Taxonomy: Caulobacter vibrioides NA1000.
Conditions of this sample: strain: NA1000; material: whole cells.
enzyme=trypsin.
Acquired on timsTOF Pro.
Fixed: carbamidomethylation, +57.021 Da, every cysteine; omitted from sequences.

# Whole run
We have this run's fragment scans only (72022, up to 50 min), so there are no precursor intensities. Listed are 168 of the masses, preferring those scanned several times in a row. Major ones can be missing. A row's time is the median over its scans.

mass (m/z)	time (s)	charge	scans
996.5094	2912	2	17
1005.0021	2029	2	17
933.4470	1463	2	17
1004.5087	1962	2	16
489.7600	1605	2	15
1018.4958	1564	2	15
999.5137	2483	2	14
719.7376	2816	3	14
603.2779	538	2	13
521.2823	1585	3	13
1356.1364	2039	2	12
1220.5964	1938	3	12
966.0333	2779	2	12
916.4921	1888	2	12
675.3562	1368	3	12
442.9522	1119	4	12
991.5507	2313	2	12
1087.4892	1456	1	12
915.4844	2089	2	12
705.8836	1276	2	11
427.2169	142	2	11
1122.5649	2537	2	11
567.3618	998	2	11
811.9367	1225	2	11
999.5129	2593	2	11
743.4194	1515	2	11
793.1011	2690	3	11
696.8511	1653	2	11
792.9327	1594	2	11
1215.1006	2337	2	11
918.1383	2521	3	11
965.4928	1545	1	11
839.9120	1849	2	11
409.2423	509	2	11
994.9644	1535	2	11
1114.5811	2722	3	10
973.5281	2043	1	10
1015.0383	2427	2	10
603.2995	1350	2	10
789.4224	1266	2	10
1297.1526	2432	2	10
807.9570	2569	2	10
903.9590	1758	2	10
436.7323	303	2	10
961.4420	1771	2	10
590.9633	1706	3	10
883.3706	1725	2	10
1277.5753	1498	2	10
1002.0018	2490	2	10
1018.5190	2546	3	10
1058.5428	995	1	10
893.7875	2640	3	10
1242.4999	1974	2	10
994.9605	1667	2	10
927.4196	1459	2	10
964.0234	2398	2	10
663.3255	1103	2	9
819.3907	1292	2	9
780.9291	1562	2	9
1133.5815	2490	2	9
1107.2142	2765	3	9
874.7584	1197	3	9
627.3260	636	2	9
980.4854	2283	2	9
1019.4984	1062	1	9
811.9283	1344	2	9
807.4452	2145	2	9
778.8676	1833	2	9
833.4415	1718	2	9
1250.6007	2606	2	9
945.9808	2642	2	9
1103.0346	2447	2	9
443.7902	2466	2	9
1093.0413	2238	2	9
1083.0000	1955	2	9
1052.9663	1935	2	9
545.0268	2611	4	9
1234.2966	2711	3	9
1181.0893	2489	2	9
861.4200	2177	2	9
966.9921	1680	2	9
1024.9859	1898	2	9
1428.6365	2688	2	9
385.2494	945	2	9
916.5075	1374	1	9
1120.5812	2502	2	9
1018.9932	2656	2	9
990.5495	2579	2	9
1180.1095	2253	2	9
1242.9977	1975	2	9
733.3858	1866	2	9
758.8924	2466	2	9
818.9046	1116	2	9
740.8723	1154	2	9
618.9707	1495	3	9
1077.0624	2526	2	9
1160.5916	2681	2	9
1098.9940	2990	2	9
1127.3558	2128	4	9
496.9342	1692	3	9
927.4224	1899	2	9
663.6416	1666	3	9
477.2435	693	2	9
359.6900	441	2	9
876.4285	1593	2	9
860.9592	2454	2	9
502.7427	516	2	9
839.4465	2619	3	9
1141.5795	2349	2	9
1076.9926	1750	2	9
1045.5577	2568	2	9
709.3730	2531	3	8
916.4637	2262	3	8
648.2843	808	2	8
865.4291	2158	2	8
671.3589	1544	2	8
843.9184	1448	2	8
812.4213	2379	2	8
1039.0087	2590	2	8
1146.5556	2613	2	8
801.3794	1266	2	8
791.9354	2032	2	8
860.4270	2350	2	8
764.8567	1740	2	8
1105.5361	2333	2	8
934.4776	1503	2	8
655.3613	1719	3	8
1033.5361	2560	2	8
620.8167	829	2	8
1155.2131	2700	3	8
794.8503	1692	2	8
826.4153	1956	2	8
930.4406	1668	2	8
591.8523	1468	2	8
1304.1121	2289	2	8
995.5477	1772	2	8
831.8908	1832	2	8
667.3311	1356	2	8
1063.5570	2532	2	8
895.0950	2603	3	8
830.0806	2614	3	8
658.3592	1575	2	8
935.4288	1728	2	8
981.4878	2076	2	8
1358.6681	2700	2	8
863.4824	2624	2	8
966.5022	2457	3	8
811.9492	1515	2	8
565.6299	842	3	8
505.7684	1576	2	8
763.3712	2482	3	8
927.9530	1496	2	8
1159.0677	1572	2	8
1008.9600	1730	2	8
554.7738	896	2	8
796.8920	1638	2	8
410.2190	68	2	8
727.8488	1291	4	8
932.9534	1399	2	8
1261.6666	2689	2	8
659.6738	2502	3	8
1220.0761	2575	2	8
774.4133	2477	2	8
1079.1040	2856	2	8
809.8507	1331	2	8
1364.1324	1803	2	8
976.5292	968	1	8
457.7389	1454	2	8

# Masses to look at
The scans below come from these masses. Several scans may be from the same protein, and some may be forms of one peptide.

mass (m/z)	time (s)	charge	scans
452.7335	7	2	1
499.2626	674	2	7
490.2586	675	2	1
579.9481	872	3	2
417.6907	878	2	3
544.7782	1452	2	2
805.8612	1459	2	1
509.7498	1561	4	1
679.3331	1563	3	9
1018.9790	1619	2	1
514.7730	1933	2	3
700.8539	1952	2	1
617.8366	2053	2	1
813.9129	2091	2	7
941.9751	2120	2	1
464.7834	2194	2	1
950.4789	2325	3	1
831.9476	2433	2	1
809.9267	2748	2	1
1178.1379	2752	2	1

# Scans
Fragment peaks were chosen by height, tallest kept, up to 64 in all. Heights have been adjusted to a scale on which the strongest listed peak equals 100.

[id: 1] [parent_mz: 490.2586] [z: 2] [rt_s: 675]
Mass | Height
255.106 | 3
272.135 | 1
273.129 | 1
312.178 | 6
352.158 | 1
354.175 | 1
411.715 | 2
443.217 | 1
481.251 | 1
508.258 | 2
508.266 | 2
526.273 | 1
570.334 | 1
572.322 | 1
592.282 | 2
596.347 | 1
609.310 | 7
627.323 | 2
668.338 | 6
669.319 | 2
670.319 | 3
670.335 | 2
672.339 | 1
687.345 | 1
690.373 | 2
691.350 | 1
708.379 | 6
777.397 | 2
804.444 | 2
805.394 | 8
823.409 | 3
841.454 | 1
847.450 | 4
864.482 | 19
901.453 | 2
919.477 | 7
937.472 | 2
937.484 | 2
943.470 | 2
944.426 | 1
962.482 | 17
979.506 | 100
Peaks accounted for: none
Candidate: not identified

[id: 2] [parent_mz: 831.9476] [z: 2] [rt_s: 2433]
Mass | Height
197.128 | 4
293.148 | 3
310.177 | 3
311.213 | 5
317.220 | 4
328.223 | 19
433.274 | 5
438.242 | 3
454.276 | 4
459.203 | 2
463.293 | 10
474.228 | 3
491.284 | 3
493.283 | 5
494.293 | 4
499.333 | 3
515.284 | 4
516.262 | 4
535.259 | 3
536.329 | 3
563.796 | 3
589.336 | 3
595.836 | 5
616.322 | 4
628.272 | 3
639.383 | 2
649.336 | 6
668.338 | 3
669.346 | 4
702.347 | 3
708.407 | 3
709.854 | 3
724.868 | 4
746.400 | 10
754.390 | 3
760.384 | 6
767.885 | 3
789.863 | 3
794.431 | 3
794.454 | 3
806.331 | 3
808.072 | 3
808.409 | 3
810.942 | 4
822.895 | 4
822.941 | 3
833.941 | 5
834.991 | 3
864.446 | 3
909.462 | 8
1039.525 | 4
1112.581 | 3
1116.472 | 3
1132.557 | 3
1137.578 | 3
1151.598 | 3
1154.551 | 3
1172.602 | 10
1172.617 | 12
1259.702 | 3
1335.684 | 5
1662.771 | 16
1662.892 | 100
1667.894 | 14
Peaks accounted for: 197.128 (b2-H2O) | 293.148 (y2-NH3) | 310.177 (y2) | 328.223 (b3) | 463.293 (a4) | 491.284 (b4) | 595.836 (b10++) | 668.338 (y10++) | 724.868 (y11++) | 822.941 (precursor-H2O++) | 1172.617 (y9) | 1335.684 (y10) | 1662.892 (precursor)
Candidate: LTLYPALRFDYYK 90%

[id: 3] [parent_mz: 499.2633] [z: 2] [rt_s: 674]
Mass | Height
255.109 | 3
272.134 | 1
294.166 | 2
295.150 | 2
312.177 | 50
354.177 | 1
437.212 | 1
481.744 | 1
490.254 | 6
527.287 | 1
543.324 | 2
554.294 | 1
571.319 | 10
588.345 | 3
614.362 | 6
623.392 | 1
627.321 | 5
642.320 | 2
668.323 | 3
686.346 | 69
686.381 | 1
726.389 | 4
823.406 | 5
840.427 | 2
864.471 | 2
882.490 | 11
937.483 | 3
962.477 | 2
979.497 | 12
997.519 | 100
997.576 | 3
Peaks accounted for: 255.109 (b2-NH3) | 272.134 (b2) | 294.166 (y2-H2O) | 295.150 (y2-NH3) | 312.177 (y2) | 354.177 (b3-NH3) | 490.254 (precursor-H2O++) | 543.324 (a5) | 554.294 (b5-NH3) | 571.319 (b5) | 627.321 (y5) | 686.346 (b6) | 726.389 (y6) | 823.406 (b7) | 864.471 (y7-H2O) | 882.490 (y7) | 997.519 (precursor)
Candidate: DRVTVDHR 99%

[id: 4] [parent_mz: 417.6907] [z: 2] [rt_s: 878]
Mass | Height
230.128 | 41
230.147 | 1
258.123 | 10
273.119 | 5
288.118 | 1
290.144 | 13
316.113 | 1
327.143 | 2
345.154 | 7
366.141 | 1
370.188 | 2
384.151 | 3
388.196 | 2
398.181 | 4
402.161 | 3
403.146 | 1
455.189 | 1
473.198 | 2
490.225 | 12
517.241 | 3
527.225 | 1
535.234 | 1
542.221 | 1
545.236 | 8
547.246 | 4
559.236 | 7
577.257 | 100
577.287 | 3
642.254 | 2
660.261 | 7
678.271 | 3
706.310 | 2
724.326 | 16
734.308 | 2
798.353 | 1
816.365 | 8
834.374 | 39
Peaks accounted for: none
Candidate: no confident match

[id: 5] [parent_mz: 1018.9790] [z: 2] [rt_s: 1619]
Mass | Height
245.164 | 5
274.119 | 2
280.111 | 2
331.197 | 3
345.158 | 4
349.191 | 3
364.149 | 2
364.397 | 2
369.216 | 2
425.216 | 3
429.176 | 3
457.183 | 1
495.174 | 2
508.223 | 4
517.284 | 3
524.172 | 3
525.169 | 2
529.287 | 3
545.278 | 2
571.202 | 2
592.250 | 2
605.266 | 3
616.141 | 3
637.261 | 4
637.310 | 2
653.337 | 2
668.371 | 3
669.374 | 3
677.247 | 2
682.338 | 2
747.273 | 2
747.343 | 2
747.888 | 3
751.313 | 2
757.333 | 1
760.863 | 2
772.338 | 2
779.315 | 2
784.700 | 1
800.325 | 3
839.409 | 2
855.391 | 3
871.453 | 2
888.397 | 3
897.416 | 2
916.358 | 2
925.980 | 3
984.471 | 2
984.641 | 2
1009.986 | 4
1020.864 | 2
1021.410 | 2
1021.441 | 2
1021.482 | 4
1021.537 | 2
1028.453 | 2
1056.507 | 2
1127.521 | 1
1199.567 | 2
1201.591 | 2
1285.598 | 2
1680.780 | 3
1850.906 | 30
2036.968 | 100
Peaks accounted for: 331.197 (y3) | 668.371 (y6) | 747.343 (y15++) | 839.409 (b8) | 888.397 (b18-H2O++) | 897.416 (b18++) | 1009.986 (precursor-H2O++) | 1056.507 (y10) | 1127.521 (y11) | 1285.598 (y13) | 1850.906 (y18) | 2036.968 (precursor)
Candidate: ADPLFHASAAGQ[Deamidated]SDSHLSPK 65%

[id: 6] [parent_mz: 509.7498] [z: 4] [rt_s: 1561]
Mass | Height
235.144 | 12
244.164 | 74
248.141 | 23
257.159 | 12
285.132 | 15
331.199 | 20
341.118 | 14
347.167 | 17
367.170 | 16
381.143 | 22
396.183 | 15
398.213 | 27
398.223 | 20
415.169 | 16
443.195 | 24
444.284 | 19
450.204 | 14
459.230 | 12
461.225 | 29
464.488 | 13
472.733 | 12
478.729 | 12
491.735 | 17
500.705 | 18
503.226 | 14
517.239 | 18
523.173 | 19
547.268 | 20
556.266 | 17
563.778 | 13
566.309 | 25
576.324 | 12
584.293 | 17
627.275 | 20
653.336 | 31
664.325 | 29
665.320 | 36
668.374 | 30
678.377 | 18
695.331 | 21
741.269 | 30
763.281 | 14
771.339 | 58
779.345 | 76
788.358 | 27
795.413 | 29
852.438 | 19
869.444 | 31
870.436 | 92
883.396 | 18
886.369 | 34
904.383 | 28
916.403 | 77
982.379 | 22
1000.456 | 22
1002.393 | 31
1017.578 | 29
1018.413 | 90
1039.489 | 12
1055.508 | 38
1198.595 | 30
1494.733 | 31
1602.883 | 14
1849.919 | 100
Peaks accounted for: 244.164 (y2) | 331.199 (y3) | 367.170 (int HASA) | 444.284 (y4) | 547.268 (y16+++) | 563.778 (y11++) | 566.309 (int PLFHA) | 668.374 (y6) | 788.358 (b16-NH3++) | 852.438 (y8-H2O) | 870.436 (y8) | 1055.508 (y10) | 1849.919 (y18)
Candidate: ADPLFHASAAGQSDSHLSPK 90%

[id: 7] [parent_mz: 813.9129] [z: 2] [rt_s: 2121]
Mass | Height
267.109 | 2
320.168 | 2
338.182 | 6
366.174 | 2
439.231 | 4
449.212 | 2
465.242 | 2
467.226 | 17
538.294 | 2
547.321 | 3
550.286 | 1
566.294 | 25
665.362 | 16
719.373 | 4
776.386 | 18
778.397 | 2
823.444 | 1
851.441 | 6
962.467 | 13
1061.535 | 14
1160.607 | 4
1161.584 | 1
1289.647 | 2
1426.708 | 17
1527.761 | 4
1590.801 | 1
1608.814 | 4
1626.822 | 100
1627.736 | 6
Peaks accounted for: 267.109 (int HE) | 320.168 (b3-H2O) | 338.182 (b3) | 439.231 (a4) | 449.212 (b4-H2O) | 467.226 (b4) | 538.294 (a5) | 547.321 (y5) | 566.294 (b5) | 665.362 (b6) | 719.373 (y7) | 776.386 (y8) | 823.444 (a7) | 851.441 (b7) | 962.467 (y9) | 1061.535 (y10) | 1160.607 (y11) | 1289.647 (y12) | 1426.708 (y13) | 1527.761 (y14) | 1626.822 (precursor)
Candidate: VTHEVVWGGDASITR 99%

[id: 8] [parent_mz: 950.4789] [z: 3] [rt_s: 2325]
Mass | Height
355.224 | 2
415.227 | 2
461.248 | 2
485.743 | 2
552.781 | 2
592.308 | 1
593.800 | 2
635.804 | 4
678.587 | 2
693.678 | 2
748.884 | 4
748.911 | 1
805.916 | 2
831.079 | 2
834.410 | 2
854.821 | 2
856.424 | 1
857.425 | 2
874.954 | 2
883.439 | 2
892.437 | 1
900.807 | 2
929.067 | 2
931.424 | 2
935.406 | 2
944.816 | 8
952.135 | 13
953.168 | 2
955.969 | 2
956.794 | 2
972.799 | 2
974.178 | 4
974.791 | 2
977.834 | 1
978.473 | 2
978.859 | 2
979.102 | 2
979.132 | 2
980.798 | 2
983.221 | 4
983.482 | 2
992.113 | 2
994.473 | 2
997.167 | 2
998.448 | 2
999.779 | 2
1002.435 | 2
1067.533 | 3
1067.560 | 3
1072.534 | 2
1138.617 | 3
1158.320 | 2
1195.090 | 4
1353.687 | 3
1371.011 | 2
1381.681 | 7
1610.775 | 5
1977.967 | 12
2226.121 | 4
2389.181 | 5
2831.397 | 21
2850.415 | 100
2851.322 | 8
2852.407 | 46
Peaks accounted for: 461.248 (y3) | 485.743 (b8++) | 856.424 (b16++) | 874.954 (y15-NH3++) | 883.439 (b17-NH3++) | 944.816 (precursor-NH3+++) | 955.969 (b18++) | 1067.560 (y8) | 1195.090 (b22++) | 1610.775 (b15) | 1977.967 (y18-NH3) | 2226.121 (b21) | 2389.181 (b22)
Candidate: VTVDHRFDGGQGLIDTAQTTLYWQK 90%

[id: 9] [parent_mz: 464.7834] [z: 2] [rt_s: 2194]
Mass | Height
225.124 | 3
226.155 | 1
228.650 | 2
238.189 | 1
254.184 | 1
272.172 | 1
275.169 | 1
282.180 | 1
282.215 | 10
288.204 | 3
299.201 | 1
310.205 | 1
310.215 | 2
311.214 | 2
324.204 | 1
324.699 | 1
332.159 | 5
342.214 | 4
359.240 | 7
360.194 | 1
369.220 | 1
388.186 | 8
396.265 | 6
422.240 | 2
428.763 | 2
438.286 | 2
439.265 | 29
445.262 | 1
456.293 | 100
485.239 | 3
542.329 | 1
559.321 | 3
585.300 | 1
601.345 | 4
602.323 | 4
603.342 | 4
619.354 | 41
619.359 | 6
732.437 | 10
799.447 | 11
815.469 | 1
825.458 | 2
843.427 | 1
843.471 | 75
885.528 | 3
Peaks accounted for: 228.650 (y4++) | 282.180 (int PAL) | 282.215 (a3) | 288.204 (y2) | 310.215 (b3) | 332.159 (int YPA) | 342.214 (y3-NH3) | 359.240 (y3) | 360.194 (int T[Dehydrated]LY) | 439.265 (y4-NH3) | 456.293 (y4) | 602.323 (y5-NH3) | 619.354 (y5) | 732.437 (y6) | 815.469 (y7)
Candidate: LT[Dehydrated]LYPALR 90%

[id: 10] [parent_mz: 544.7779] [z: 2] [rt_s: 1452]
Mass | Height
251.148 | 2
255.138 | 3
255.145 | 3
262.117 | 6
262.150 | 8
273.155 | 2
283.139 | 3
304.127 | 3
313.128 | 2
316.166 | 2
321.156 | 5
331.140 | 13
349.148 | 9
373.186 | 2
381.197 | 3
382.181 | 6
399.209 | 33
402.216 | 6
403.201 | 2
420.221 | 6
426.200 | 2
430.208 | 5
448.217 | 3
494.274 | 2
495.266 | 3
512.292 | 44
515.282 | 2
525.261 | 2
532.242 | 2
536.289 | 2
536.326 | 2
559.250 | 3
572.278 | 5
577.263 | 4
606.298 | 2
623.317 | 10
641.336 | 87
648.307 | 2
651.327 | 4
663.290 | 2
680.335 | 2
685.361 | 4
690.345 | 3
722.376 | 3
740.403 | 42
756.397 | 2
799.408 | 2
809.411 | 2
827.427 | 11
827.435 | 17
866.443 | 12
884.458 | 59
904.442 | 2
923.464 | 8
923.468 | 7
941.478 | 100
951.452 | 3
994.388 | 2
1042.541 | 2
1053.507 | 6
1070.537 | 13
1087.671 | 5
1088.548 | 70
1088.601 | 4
Peaks accounted for: 251.148 (int LH) | 262.117 (b3) | 262.150 (y2) | 321.156 (a4) | 331.140 (b4-H2O) | 349.148 (b4) | 381.197 (y3-H2O) | 382.181 (y3-NH3) | 399.209 (y3) | 420.221 (a5) | 430.208 (b5-H2O) | 448.217 (b5) | 495.266 (y4-NH3) | 512.292 (y4) | 559.250 (b6-H2O) | 577.263 (b6) | 641.336 (y5) | 690.345 (b7) | 740.403 (y6) | 827.435 (y7) | 866.443 (y8-H2O) | 884.458 (y8) | 923.468 (y9-H2O) | 941.478 (y9) | 1088.548 (precursor)
Candidate: FGGSVELHSR 99%

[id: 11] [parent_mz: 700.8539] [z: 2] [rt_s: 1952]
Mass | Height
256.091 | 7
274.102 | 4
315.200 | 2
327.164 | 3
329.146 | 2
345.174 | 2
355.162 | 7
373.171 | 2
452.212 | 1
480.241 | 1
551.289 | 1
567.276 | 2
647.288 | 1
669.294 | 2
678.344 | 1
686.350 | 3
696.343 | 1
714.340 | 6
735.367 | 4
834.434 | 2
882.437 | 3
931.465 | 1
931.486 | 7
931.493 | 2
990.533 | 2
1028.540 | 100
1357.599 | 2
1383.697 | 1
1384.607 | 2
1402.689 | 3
Peaks accounted for: 256.091 (b3-H2O) | 274.102 (b3) | 315.200 (y3) | 345.174 (a4) | 355.162 (b4-H2O) | 373.171 (b4) | 452.212 (b5-H2O) | 480.241 (int PPVGE) | 567.276 (b6) | 678.344 (y6) | 735.367 (y7) | 834.434 (y8) | 931.486 (y9) | 1028.540 (y10)
Candidate: DGTVPPVGESFPAK 99%

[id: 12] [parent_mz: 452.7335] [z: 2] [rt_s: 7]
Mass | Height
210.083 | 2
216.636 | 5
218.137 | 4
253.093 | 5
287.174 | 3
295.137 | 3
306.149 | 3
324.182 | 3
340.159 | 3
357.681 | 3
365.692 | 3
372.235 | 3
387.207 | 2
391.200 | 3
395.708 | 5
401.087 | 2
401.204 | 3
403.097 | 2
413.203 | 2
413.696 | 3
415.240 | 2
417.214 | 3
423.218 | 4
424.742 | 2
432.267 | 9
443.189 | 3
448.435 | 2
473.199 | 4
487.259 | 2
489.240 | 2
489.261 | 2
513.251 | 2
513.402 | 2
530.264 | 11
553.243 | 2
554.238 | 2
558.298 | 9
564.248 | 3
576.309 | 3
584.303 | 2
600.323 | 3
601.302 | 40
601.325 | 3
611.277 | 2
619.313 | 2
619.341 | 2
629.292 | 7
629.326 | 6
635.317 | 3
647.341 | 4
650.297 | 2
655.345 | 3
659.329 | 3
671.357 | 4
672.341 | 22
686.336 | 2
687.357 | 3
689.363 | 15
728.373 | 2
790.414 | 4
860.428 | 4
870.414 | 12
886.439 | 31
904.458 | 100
Peaks accounted for: 306.149 (b6-H2O++) | 340.159 (b4-H2O) | 395.708 (y7++) | 415.240 (y3-NH3) | 432.267 (y3) | 473.199 (b5) | 530.264 (y4-NH3) | 600.323 (y5-H2O) | 601.302 (y5-NH3) | 611.277 (b6-H2O) | 629.292 (b6) | 671.357 (y6-H2O) | 672.341 (y6-NH3) | 689.363 (y6) | 790.414 (y7) | 904.458 (precursor)
Candidate: NTAADRTR 98%

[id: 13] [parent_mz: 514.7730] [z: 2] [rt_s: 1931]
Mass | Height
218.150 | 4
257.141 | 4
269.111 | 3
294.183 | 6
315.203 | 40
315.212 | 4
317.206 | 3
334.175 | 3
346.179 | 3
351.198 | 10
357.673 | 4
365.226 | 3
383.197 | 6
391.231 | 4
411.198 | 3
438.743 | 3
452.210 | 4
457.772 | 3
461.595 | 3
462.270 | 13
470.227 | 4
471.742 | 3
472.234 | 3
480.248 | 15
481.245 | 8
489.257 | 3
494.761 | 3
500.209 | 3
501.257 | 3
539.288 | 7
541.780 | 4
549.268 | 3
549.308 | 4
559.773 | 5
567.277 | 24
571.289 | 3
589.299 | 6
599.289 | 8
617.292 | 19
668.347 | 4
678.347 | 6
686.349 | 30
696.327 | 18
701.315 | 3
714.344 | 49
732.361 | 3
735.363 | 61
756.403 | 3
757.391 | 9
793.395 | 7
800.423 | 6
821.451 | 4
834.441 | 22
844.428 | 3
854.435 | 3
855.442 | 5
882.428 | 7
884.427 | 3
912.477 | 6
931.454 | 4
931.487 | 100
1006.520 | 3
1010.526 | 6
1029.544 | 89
Compared with scan 11, the neutral mass is about 372.16 Da lighter. The peaks in common include scan 11's y3, y6, y7, y8 and y9.
Peaks accounted for: 218.150 (y2) | 294.183 (b3) | 315.203 (y3) | 351.198 (b4) | 462.270 (y4) | 470.227 (int PVGES) | 480.248 (b5) | 549.268 (b6-H2O) | 549.308 (y5) | 567.277 (b6) | 617.292 (int PVGESF) | 678.347 (y6) | 686.349 (a7) | 696.327 (b7-H2O) | 714.344 (b7) | 735.363 (y7) | 793.395 (b8-H2O) | 834.441 (y8) | 854.435 (a9) | 882.428 (b9) | 931.487 (y9)
Candidate: PPVGESFPAK 99%

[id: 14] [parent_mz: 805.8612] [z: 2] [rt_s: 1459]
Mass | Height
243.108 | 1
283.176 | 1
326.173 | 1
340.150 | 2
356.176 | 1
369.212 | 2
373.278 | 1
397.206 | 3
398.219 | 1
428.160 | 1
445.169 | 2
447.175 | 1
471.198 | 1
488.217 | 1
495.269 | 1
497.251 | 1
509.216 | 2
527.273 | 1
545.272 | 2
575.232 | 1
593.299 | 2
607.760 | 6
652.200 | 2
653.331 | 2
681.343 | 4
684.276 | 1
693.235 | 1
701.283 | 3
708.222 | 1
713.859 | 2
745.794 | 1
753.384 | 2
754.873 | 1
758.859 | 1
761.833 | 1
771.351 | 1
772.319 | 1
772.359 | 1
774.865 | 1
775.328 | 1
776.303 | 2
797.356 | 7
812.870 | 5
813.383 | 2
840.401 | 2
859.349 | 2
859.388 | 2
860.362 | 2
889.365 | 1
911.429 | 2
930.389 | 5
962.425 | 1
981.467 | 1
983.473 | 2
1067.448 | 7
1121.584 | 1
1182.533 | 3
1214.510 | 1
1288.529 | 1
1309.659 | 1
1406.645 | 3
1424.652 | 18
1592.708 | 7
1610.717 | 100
Relative to scan 6, the neutral mass is about 425.26 Da lighter. Shifted by that mass: scan 6's y6 to 243.108 (y2 here), y8 to 445.169 (y4 here), y18 to 1424.652 (y14 here).
Peaks accounted for: 243.108 (y2) | 326.173 (int DPL) | 369.212 (a4) | 397.206 (b4) | 398.219 (int LFH) | 445.169 (y4) | 495.269 (int PLFH) | 607.760 (y12++) | 701.283 (y7) | 761.833 (y15-NH3++) | 772.319 (y8) | 797.356 (precursor-NH3++) | 859.349 (y9) | 930.389 (y10) | 981.467 (b10) | 1067.448 (y11) | 1214.510 (y12) | 1406.645 (y14-H2O) | 1424.652 (y14) | 1610.717 (precursor)
Candidate: ADPLFHASAAGQSDSH 99%

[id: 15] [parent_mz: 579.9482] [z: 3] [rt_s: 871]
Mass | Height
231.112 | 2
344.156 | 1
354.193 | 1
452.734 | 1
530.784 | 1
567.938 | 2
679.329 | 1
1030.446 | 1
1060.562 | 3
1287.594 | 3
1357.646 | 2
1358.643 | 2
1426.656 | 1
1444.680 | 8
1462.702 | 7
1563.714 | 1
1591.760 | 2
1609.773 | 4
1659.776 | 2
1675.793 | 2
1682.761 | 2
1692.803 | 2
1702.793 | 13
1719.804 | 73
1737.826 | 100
Peaks accounted for: 452.734 (y8++) | 530.784 (y9++) | 679.329 (y12-H2O++) | 1060.562 (y9) | 1287.594 (y11-NH3) | 1357.646 (y12-H2O) | 1358.643 (y12-NH3) | 1462.702 (y13) | 1563.714 (b14) | 1591.760 (y14-H2O) | 1609.773 (y14) | 1737.826 (precursor)
Candidate: QFSAEDRNTAADRTR 90%

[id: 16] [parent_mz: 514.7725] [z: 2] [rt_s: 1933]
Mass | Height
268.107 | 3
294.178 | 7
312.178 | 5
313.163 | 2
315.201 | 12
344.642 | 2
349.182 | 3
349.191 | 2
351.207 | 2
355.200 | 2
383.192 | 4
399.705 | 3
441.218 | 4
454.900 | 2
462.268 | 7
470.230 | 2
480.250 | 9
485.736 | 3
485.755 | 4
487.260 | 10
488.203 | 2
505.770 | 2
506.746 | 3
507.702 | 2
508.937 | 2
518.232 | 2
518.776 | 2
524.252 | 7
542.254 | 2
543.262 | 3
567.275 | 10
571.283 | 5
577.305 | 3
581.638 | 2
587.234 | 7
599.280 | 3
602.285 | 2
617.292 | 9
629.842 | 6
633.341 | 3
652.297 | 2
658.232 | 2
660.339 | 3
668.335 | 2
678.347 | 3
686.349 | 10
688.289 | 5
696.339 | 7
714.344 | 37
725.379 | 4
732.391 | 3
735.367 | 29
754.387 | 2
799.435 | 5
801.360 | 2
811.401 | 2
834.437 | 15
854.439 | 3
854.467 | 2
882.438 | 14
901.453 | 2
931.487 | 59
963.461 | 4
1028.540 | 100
The same precursor as scan 13 and at about the same time. Recurring here: scan 13's b7, b9, y3, y4, y6, y7, y8 and y9.
Peaks accounted for: 294.178 (b3) | 315.201 (y3) | 351.207 (b4) | 383.192 (int PVGE) | 462.268 (y4) | 480.250 (b5) | 505.770 (precursor-H2O++) | 567.275 (b6) | 617.292 (int PVGESF) | 660.339 (y6-H2O) | 678.347 (y6) | 686.349 (a7) | 696.339 (b7-H2O) | 714.344 (b7) | 735.367 (y7) | 811.401 (b8) | 834.437 (y8) | 854.439 (a9) | 882.438 (b9) | 931.487 (y9) | 1028.540 (precursor)
Candidate: PPVGESFPAK 99%

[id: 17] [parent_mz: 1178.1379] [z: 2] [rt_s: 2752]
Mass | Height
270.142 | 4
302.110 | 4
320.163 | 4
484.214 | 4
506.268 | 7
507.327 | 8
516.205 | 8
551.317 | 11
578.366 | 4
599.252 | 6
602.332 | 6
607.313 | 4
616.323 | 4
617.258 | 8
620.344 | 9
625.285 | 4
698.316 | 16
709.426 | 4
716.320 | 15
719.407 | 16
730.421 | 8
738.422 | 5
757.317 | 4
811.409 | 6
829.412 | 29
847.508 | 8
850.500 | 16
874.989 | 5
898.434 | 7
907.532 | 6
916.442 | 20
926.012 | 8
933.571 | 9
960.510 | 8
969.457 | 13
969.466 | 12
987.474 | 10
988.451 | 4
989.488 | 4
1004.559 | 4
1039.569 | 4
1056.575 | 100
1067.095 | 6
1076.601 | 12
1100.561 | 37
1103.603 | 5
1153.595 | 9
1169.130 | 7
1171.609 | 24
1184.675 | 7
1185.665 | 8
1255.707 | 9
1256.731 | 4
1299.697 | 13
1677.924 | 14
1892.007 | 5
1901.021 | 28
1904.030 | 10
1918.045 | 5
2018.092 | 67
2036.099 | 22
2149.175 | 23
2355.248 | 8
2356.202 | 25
Peaks accounted for: 320.163 (y3) | 506.268 (y5) | 516.205 (b4) | 551.317 (int PPLAAT) | 599.252 (b5-H2O) | 607.313 (y6) | 617.258 (b5) | 698.316 (b6-H2O) | 716.320 (b6) | 811.409 (b7-H2O) | 829.412 (b7) | 874.989 (b17++) | 898.434 (b8-H2O) | 916.442 (b8) | 960.510 (b19-NH3++) | 969.466 (b9-H2O) | 987.474 (b9) | 1004.559 (y20-H2O++) | 1056.575 (y11) | 1100.561 (b10) | 1103.603 (b22++) | 1153.595 (b11-H2O) | 1169.130 (precursor-H2O++) | 1171.609 (b11) | 1184.675 (y12) | 1255.707 (y13) | 1299.697 (b12) | 1677.924 (b16) | 2018.092 (b20-H2O) | 2036.099 (b20) | 2149.175 (b21)
Candidate: DVDWTVLSAIAKPPLAATSVIGM 99%

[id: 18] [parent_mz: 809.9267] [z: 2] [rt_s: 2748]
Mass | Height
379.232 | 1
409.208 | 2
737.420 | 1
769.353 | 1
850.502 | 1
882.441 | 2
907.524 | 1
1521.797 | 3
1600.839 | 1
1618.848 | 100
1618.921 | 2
Peaks accounted for: 379.232 (b4) | 409.208 (y3) | 737.420 (b8) | 769.353 (y7) | 850.502 (b9) | 882.441 (y8) | 907.524 (b10) | 1521.797 (y15) | 1618.848 (precursor)
Candidate: PPLAATSVIGMTAFDK 90%

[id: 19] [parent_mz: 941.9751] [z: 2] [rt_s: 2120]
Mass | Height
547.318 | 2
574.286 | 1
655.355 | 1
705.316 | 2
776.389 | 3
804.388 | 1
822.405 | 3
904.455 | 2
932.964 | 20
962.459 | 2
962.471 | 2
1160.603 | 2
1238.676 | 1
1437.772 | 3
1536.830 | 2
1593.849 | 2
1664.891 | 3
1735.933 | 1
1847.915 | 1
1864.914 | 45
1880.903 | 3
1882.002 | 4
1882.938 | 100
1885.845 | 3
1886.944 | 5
Compared with scan 7, this peptide measures about 256.12 Da heavier. The peaks in common include that scan's y5, y8, y9 and y11. Moved by the same mass: that scan's b5 to 822.405 (b8 here).
Peaks accounted for: 547.318 (y5) | 574.286 (b11-NH3++) | 776.389 (y8) | 804.388 (b16++) | 822.405 (b8) | 904.455 (b9-NH3) | 932.964 (precursor-H2O++) | 962.471 (y9) | 1160.603 (y11) | 1882.938 (precursor)
Candidate: QGAVTHEVVWGGDASITR 90%

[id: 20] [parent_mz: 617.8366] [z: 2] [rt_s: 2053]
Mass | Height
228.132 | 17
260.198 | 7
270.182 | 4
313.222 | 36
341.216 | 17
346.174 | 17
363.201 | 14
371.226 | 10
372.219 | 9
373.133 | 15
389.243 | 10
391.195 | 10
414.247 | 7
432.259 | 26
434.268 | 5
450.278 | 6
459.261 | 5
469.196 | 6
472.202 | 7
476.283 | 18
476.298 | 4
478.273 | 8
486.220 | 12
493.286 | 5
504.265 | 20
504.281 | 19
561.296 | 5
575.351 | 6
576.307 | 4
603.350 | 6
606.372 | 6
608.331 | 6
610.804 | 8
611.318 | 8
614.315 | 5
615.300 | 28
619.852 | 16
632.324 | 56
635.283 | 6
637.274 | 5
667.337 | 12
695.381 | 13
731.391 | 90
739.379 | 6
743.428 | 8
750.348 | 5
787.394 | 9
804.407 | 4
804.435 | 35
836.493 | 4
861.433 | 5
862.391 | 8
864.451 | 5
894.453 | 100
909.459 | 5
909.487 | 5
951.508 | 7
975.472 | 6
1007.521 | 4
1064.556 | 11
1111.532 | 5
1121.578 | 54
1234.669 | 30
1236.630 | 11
Peaks accounted for: 228.132 (b3) | 260.198 (y2) | 313.222 (a4) | 341.216 (b4) | 371.226 (y3-H2O) | 372.219 (y3-NH3) | 373.133 (int QDE) | 389.243 (y3) | 391.195 (int YVQ) | 472.202 (int VQDE) | 476.283 (a5) | 486.220 (int QDEI) | 504.265 (y4) | 504.281 (b5) | 561.296 (y10++) | 575.351 (a6) | 603.350 (b6) | 614.315 (y5-H2O) | 615.300 (y5-NH3) | 632.324 (y5) | 731.391 (y6) | 894.453 (y7) | 975.472 (b9) | 1007.521 (y8) | 1064.556 (y9) | 1121.578 (y10) | 1234.669 (precursor)
Candidate: LGGLYVQDEIK 99%

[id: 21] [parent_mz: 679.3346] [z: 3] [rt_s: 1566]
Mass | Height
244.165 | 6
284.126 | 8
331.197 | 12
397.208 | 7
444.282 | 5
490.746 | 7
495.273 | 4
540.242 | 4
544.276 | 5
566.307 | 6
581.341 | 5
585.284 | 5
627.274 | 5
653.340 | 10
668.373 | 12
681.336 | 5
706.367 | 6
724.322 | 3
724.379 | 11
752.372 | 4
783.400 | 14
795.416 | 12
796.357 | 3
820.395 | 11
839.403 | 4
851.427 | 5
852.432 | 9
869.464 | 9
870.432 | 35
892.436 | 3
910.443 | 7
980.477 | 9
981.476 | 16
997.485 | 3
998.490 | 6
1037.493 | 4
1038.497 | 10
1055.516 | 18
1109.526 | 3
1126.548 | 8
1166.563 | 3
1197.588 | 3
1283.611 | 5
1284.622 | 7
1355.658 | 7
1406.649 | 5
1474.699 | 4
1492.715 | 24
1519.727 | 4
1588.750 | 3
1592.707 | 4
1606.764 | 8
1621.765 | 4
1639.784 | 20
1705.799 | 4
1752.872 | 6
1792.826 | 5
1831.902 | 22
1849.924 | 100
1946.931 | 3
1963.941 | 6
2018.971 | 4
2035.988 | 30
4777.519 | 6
The same neutral mass as scan 6, in a different charge state and at about the same time. Shared peaks include that scan's y2, y3, y4, y6, y8, y10 and y18.
Peaks accounted for: 244.165 (y2) | 284.126 (b3) | 331.197 (y3) | 397.208 (b4) | 444.282 (y4) | 490.746 (y9-H2O++) | 495.273 (int PLFH) | 544.276 (b5) | 566.307 (int PLFHA) | 581.341 (y5) | 653.340 (a6) | 668.373 (y6) | 681.336 (b6) | 724.379 (a7) | 752.372 (b7) | 783.400 (y7) | 820.395 (y16++) | 839.403 (b8) | 870.432 (y8) | 892.436 (b9-H2O) | 910.443 (b9) | 980.477 (y9-H2O) | 981.476 (b10) | 998.490 (y9) | 1037.493 (y10-H2O) | 1038.497 (b11) | 1055.516 (y10) | 1109.526 (y11-NH3) | 1126.548 (y11) | 1166.563 (b12) | 1197.588 (y12) | 1284.622 (y13) | 1355.658 (y14) | 1474.699 (y15-H2O) | 1492.715 (y15) | 1592.707 (b16) | 1621.765 (y16-H2O) | 1639.784 (y16) | 1705.799 (b17) | 1752.872 (y17) | 1792.826 (b18) | 1831.902 (y18-H2O) | 1849.924 (y18) | 1946.931 (y19-H2O) | 2035.988 (precursor)
Candidate: ADPLFHASAAGQSDSHLSPK 99%

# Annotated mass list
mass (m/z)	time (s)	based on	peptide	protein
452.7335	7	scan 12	NTAADRTR	hutA
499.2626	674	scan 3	DRVTVDHR	hutA
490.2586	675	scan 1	unknown	-
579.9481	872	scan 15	QFSAEDRNTAADRTR	hutA
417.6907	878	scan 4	unknown	-
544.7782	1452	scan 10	FGGSVELHSR	hutA
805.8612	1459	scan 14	ADPLFHASAAGQSDSH	hutA
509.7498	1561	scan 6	ADPLFHASAAGQSDSHLSPK	hutA
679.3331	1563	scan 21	ADPLFHASAAGQSDSHLSPK	hutA
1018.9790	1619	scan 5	ADPLFHASAAGQ[Deamidated]SDSHLSPK (uncertain)	hutA, if the peptide is right
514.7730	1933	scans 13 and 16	PPVGESFPAK	hutA
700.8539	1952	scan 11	DGTVPPVGESFPAK	hutA
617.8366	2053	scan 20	LGGLYVQDEIK	hutA
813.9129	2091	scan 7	VTHEVVWGGDASITR	hutA
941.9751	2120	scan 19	QGAVTHEVVWGGDASITR	hutA
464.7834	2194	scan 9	LT[Dehydrated]LYPALR	hutA
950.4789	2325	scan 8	VTVDHRFDGGQGLIDTAQTTLYWQK	hutA
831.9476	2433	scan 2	LTLYPALRFDYYK	hutA
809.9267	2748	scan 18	PPLAATSVIGMTAFDK	hutA
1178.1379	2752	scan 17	DVDWTVLSAIAKPPLAATSVIGM	hutA

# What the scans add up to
- Scans 2, 3, 6, 7, 8, 9, 10, 11, 12, 13, 14, 15, 16, 17, 18, 19, 20 and 21: 16 peptides of TonB-dependent outer membrane channel HutA (hutA, A0A0H3CA06). These scans cover residues 280-307, 311-337, 342-356, 365-374, 377-394, 400-413, 422-432, 436-448 and 453-472 of its 733 residues. Scan 5 may belong here too.